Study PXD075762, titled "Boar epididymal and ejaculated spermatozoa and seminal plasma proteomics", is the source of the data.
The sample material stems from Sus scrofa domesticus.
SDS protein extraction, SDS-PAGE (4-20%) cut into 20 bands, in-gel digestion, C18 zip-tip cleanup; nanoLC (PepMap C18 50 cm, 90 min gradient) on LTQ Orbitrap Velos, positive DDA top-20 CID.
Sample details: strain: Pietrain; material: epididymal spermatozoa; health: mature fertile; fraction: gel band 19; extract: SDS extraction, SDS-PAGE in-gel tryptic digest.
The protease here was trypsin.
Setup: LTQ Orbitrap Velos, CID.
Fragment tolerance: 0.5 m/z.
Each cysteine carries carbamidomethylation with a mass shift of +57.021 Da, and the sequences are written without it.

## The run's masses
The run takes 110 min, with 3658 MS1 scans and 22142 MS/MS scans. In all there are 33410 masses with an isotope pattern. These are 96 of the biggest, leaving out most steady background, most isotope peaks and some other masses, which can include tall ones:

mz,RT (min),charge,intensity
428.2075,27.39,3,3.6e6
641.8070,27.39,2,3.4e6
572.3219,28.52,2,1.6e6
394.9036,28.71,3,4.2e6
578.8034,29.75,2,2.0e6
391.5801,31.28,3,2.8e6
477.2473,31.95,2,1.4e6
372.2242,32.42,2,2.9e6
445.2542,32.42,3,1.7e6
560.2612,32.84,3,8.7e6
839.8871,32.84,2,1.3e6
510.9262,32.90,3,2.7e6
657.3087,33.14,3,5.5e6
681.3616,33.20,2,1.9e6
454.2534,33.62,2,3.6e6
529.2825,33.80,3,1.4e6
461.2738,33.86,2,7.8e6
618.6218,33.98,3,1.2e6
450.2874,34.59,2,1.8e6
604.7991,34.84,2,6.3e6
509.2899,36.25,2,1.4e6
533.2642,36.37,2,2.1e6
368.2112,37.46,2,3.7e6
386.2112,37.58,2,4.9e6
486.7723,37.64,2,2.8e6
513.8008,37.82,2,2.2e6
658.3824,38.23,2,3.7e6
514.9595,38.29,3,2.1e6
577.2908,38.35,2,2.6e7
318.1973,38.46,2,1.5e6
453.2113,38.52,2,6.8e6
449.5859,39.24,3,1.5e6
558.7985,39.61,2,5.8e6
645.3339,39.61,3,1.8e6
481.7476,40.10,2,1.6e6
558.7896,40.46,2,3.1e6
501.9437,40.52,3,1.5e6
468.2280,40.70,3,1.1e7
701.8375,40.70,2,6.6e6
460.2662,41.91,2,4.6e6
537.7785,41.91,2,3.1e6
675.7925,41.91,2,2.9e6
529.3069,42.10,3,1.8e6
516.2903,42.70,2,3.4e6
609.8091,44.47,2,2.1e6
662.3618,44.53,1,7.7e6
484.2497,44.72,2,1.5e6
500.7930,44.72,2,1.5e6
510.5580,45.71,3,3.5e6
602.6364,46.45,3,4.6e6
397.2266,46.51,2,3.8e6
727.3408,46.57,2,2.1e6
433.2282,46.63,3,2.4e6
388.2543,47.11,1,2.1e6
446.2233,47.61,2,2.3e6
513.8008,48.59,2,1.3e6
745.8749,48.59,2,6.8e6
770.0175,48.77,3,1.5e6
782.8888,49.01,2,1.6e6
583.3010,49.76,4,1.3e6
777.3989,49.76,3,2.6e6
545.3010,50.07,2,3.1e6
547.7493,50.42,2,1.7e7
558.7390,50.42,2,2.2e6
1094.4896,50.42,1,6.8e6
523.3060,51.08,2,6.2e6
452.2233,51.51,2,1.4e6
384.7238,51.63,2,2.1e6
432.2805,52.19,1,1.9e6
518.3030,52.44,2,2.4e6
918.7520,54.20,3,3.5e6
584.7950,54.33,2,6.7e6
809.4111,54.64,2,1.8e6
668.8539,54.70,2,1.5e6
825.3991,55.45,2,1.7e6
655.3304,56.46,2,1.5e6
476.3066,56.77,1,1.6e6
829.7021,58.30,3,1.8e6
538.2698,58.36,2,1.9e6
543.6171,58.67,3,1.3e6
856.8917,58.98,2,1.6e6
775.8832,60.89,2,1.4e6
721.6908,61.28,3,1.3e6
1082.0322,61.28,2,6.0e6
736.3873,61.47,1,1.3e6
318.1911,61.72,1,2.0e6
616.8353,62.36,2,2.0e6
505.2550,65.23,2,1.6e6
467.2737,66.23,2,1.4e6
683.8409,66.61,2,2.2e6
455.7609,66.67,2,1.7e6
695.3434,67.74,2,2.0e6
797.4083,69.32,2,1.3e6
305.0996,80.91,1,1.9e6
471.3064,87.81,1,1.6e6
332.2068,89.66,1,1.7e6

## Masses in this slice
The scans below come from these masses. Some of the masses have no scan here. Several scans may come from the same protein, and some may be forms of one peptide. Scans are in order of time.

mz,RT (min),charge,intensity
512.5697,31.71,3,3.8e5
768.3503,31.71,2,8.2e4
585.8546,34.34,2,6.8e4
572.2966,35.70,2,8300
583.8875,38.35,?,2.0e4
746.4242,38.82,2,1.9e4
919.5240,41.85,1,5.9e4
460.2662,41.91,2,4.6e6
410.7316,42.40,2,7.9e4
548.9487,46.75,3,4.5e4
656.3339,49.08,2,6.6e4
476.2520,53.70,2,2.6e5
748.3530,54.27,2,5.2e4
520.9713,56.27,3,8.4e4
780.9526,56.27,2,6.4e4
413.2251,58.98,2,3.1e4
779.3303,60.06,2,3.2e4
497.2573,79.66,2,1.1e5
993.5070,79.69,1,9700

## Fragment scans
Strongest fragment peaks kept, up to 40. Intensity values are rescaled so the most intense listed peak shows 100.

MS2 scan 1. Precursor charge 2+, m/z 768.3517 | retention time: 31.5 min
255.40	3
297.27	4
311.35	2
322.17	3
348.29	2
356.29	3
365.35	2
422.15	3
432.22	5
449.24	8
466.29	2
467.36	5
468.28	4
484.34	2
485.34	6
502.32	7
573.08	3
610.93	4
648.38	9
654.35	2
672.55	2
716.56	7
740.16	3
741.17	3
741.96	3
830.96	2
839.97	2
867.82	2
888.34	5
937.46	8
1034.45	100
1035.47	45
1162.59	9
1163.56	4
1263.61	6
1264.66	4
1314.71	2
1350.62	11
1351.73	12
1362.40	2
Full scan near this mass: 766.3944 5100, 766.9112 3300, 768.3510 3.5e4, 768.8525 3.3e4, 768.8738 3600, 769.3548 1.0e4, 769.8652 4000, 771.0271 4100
Assignments: 322.17 (y2), 648.38 (y4), 937.46 (y6), 1034.45 (y7), 1162.59 (y8), 1263.61 (y9), 1350.62 (y10), 502.32 (b5), 888.34 (b8), 467.36 (y3-H2O), 356.29 (b4-H2O), 484.34 (b5-H2O), 1035.47 (y7 iso1), 1163.56 (y8 iso1), 1264.66 (y9 iso1)
First choice: GKSTQPCEYYFR
Estimated probability: 99%
Source protein: Cytochrome c oxidase subunit (COX6B2, A0A8D0ZCX2)

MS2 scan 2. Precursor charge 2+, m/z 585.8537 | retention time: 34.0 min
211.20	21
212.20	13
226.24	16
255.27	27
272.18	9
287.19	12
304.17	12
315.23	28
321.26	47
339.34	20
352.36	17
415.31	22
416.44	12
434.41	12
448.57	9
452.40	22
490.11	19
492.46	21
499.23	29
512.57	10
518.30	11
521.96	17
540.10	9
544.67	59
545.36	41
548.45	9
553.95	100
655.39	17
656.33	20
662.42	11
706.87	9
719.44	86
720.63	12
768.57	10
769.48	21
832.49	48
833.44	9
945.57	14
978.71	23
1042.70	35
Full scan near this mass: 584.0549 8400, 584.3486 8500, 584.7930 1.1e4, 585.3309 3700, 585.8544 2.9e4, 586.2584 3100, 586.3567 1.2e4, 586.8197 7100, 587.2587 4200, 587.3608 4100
Assignments: 662.42 (y5), 719.44 (y6), 832.49 (y7), 945.57 (y8), 1042.70 (y9), 521.96 (y9(2+)), 226.24 (b2), 339.34 (b3), 452.40 (b4), 255.27 (b5(2+)), 545.36 (y4-H2O), 321.26 (b3-H2O), 434.41 (b4-H2O), 492.46 (b5-NH3), 978.71 (b9-H2O), 720.63 (y6 iso1), 833.44 (y7 iso1)
First choice: KPIIGVLM(ox)QR
Estimated probability: 99%
Source protein: folate gamma-glutamyl hydrolase (A0A480PM73)

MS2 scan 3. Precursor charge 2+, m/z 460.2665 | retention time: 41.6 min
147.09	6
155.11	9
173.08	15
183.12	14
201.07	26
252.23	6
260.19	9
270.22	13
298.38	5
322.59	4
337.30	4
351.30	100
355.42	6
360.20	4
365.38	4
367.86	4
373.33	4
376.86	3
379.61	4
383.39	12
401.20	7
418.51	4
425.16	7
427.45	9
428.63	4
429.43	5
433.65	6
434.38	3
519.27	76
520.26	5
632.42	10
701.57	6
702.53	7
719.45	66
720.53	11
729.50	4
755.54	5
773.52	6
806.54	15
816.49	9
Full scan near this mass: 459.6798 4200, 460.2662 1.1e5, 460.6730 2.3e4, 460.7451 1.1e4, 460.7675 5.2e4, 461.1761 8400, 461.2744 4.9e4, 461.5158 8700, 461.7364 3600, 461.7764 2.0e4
Assignments: 147.09 (y1), 519.27 (y4), 632.42 (y5), 719.45 (y6), 360.20 (y6(2+)), 806.54 (y7), 201.07 (b2), 401.20 (b4), 773.52 (b7), 351.30 (y6-H2O(2+)), 183.12 (b2-H2O), 270.22 (b3-H2O), 755.54 (b7-H2O), 173.08 (a2), 260.19 (a3), 373.33 (a4), 520.26 (y4 iso1), 720.53 (y6 iso1)
First choice: LSSLPFQK
Estimated probability: 99%
Source protein: Nuclear transport factor 2 (NUTF2, A0A8D0IEK3)

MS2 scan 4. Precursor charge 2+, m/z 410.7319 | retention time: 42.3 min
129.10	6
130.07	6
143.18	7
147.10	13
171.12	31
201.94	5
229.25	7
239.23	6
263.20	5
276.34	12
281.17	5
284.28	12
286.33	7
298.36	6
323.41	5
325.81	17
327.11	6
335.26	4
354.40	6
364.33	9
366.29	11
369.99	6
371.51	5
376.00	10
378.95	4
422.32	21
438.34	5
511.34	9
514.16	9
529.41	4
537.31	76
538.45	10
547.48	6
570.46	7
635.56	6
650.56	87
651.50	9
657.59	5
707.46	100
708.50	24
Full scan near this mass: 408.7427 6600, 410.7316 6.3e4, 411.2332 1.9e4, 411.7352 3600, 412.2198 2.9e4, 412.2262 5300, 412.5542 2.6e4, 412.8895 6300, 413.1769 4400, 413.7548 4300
Assignments: 147.10 (y1), 422.32 (y3), 537.31 (y4), 650.56 (y5), 325.81 (y5(2+)), 707.46 (y6), 354.40 (y6(2+)), 171.12 (b2), 284.28 (b3), 129.10 (y1-H2O), 143.18 (a2), 538.45 (y4 iso1), 651.50 (y5 iso1), 708.50 (y6 iso1)
First choice: LGIDFQK
Estimated probability: 99%
Source protein: Cytochrome c oxidase subunit (COX6B2, A0A8D0ZCX2)

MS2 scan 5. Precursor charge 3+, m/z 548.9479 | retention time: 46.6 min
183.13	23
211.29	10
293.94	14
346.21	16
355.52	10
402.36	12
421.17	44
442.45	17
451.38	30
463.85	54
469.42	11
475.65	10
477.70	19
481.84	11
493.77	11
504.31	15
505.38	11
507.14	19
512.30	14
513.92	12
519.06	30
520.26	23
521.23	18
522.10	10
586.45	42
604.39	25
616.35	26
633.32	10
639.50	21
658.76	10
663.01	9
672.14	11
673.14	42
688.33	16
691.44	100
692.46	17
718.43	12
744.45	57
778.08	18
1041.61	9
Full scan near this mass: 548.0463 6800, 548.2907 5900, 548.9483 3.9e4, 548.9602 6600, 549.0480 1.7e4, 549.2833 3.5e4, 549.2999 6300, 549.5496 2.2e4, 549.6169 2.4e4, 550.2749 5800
Assignments: 402.36 (y3), 604.39 (y4), 691.44 (y5), 346.21 (y5(2+)), 451.38 (y7(2+)), 744.45 (b6), 421.17 (b7(2+)), 477.70 (b8(2+)), 1041.61 (b9), 672.14 (b11(2+)), 586.45 (y4-H2O), 442.45 (y7-H2O(2+)), 512.30 (b9-H2O(2+)), 663.01 (b11-H2O(2+)), 692.46 (y5 iso1)
First choice: VFHSLCPISW(ox)VQR
Estimated probability: 75%
Source protein: Cytochrome c oxidase subunit (COX6B2, A0A8D0ZCX2), if the peptide is right

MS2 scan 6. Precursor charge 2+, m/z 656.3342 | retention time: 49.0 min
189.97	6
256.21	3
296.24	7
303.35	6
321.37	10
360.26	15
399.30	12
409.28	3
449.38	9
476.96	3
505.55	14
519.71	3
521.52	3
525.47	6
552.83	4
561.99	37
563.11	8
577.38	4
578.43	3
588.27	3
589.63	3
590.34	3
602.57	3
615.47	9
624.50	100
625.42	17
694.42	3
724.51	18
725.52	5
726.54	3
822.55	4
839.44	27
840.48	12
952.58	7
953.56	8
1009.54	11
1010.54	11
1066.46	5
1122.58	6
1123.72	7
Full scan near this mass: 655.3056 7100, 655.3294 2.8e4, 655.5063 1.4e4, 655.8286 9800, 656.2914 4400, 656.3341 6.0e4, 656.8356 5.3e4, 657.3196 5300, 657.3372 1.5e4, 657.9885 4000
Assignments: 321.37 (y3), 449.38 (y4), 577.38 (y5), 724.51 (y6), 839.44 (y7), 952.58 (y8), 476.96 (y8(2+)), 1009.54 (y9), 505.55 (y9(2+)), 1122.58 (y10), 561.99 (y10(2+)), 189.97 (b1), 360.26 (b3), 588.27 (b5), 822.55 (y7-NH3), 725.52 (y6 iso1), 840.48 (y7 iso1)
First choice: (ac)-M(ox)LGIDFQKSSK
Estimated probability: 99%
Source protein: Cytochrome c oxidase subunit (COX6B2, A0A8D0ZCX2)

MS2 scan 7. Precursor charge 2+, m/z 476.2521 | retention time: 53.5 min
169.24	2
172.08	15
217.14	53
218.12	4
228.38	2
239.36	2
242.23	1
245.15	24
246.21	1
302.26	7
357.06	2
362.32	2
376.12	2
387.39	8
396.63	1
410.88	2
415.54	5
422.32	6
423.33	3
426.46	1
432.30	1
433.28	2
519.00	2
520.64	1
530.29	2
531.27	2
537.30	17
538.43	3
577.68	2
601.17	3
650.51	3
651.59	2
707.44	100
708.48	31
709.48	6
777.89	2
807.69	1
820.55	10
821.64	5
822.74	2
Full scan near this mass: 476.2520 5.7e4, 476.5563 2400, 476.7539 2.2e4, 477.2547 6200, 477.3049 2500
Against scan 4, this peptide measures about 131.04 Da heavier. Recurring here: that scan's y3, y4, y5 and y6. Moved by the same mass: that scan's b2 to 302.26 (b3 here).
Assignments: 422.32 (y3), 537.30 (y4), 650.51 (y5), 707.44 (y6), 820.55 (y7), 410.88 (y7(2+)), 245.15 (b2), 302.26 (b3), 217.14 (a2), 387.39 (a4), 538.43 (y4 iso1), 651.59 (y5 iso1), 708.48 (y6 iso1), 821.64 (y7 iso1)
First choice: MLGIDFQK
Estimated probability: 99%
Source protein: Cytochrome c oxidase subunit (COX6B2, A0A8D0ZCX2)

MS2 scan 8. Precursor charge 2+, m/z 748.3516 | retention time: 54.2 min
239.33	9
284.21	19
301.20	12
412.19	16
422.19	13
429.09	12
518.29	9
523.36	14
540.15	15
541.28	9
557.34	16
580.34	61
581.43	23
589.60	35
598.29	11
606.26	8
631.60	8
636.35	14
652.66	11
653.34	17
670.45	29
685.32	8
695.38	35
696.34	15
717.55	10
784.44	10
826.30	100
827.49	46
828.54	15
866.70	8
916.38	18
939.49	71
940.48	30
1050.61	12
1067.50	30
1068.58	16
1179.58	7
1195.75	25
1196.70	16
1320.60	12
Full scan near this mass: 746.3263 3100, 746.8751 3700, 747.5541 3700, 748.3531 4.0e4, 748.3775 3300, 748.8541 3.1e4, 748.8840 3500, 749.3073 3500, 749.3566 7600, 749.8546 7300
Assignments: 422.19 (y4), 523.36 (y5), 580.34 (y6), 695.38 (y7), 826.30 (y8), 939.49 (y9), 1067.50 (y10), 1195.75 (y11), 598.29 (y11(2+)), 301.20 (b2), 429.09 (b3), 557.34 (b4), 670.45 (b5), 916.38 (b7), 1050.61 (y10-NH3), 589.60 (y11-H2O(2+)), 284.21 (b2-NH3), 412.19 (b3-NH3), 540.15 (b4-NH3), 653.34 (b5-NH3), 784.44 (b6-NH3), 581.43 (y6 iso1), 696.34 (y7 iso1), 827.49 (y8 iso1), 940.48 (y9 iso1), 1068.58 (y10 iso1), 1196.70 (y11 iso1)
First choice: WNQQIMDGTFAGK
Estimated probability: 99%
Source protein: Cytochrome c oxidase subunit (COX6B2, A0A8D0ZCX2)

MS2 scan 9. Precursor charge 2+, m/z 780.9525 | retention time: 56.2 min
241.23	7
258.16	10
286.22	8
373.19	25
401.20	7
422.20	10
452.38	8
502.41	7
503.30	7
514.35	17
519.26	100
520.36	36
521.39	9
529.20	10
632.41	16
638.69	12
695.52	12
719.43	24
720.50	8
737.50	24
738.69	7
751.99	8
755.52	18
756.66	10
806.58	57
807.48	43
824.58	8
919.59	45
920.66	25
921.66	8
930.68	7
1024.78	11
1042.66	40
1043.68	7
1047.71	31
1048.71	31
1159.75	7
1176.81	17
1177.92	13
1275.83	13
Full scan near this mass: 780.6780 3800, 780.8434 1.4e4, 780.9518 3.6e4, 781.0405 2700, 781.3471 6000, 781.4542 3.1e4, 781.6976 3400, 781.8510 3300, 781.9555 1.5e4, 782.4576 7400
Against scan 3, this peptide measures about 641.37 Da heavier. The peaks in common include scan 3's y4, y5, y6 and y7. Shifted by that mass: that scan's b4 to 1042.66 (b10 here).
Assignments: 422.20 (y3), 519.26 (y4), 632.41 (y5), 719.43 (y6), 806.58 (y7), 919.59 (y8), 1047.71 (y9), 1176.81 (y10), 1275.83 (y11), 638.69 (y11(2+)), 286.22 (b3), 514.35 (b5), 755.52 (b7), 1042.66 (b10), 502.41 (y4-NH3), 1159.75 (y10-NH3), 737.50 (b7-H2O), 824.58 (b8-H2O), 1024.78 (b10-H2O), 258.16 (a3 or y2-NH3), 520.36 (y4 iso1), 720.50 (y6 iso1), 738.69 (b7-H2O iso1), 756.66 (b7 iso1), 920.66 (y8 iso1), 1043.68 (b10 iso1), 1177.92 (y10 iso1)
First choice: TAIVEKLSSLPFQK
Estimated probability: 99%
Source protein: Nuclear transport factor 2 (NUTF2, A0A8D0IEK3)

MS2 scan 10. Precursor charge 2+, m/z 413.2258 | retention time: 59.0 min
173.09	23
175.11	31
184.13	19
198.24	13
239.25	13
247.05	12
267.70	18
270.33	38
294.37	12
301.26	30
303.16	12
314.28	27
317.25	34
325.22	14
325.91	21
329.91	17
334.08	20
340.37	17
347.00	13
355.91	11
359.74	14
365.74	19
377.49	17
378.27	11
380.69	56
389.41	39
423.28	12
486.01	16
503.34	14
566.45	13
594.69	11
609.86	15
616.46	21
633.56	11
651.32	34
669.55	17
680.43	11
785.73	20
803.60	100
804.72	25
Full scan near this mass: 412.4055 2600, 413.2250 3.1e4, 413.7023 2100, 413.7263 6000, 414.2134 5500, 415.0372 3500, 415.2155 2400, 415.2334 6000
Assignments: no ion series assigned
First choice: no confident match

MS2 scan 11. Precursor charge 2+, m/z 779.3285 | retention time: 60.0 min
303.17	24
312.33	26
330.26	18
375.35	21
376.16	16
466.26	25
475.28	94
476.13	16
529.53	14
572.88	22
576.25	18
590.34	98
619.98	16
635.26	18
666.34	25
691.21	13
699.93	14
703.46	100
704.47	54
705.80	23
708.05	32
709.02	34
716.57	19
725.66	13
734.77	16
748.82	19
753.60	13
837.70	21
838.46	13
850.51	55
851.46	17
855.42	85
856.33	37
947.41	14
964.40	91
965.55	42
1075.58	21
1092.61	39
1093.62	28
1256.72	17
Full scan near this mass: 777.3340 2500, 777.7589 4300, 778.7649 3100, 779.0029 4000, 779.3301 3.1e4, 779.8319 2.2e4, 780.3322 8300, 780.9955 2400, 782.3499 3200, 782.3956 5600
Assignments: 312.33 (y2), 475.28 (y3), 590.34 (y4), 703.46 (y5), 850.51 (y6), 964.40 (y7), 1092.61 (y8), 303.17 (b2), 466.26 (b3), 855.42 (b6), 1075.58 (y8-NH3), 576.25 (b4-H2O), 691.21 (b5-NH3), 476.13 (y3 iso1), 704.47 (y5 iso1), 851.46 (y6 iso1), 856.33 (b6 iso1), 965.55 (y7 iso1), 1093.62 (y8 iso1)
First choice: (fo)-NCYQNFLDYHR
Estimated probability: 90%
Source protein: Cytochrome c oxidase subunit (COX6B2, A0A8D0ZCX2)

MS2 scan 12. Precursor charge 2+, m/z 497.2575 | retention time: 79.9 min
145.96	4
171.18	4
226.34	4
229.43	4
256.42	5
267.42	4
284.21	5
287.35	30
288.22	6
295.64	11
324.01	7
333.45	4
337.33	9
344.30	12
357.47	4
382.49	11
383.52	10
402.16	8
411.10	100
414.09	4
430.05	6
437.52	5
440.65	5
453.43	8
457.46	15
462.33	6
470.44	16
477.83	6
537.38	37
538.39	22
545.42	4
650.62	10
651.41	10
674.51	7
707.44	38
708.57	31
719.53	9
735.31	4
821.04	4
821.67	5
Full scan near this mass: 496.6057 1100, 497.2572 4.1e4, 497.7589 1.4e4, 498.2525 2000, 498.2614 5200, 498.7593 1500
Compared with scan 7, this peptide measures about 42.01 Da heavier. Recurring here: scan 7's y4, y5, y6 and y7(2+). Shifted by that mass: scan 7's b2 to 287.35, b3 to 344.30.
Assignments: 537.38 (y4), 650.62 (y5), 707.44 (y6), 411.10 (y7(2+)), 287.35 (b2), 344.30 (b3), 457.46 (b4), 719.53 (b6)
First choice: (ac)-MLGIDFQK
Estimated probability: 99%
Source protein: Cytochrome c oxidase subunit (COX6B2, A0A8D0ZCX2)

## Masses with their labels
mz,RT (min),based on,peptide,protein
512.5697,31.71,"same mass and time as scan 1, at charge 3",GKSTQPCEYYFR,COX6B2
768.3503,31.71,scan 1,GKSTQPCEYYFR,COX6B2
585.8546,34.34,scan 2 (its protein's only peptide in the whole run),KPIIGVLM(ox)QR,folate gamma-glutamyl hydrolase (A0A480PM73) (rests on one peptide)
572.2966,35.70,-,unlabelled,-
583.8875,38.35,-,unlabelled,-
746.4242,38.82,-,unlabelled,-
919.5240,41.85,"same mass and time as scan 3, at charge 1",LSSLPFQK,NUTF2
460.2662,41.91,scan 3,LSSLPFQK,NUTF2
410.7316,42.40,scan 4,LGIDFQK,COX6B2
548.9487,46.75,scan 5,VFHSLCPISW(ox)VQR (uncertain),"COX6B2, if the peptide is right"
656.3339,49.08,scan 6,(ac)-M(ox)LGIDFQKSSK,COX6B2
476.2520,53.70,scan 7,MLGIDFQK,COX6B2
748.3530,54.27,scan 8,WNQQIMDGTFAGK,COX6B2
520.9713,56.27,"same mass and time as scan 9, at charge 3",TAIVEKLSSLPFQK,NUTF2
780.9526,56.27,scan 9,TAIVEKLSSLPFQK,NUTF2
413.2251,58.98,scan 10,unlabelled,-
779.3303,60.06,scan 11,(fo)-NCYQNFLDYHR,COX6B2
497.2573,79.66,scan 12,(ac)-MLGIDFQK,COX6B2
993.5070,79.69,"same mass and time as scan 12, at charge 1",(ac)-MLGIDFQK,COX6B2

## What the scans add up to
- Scans 1, 4, 6, 7, 8, 11 and 12: 6 peptides of Cytochrome c oxidase subunit (COX6B2, A0A8D0ZCX2). These scans cover residues 1-11, 31-41, 50-61 and 75-87 of its 88 residues. Scan 5 may belong here too.
- Scans 3 and 9: 2 peptides of Nuclear transport factor 2 (NUTF2, A0A8D0IEK3). These scans cover residues 50-63 of its 127 residues.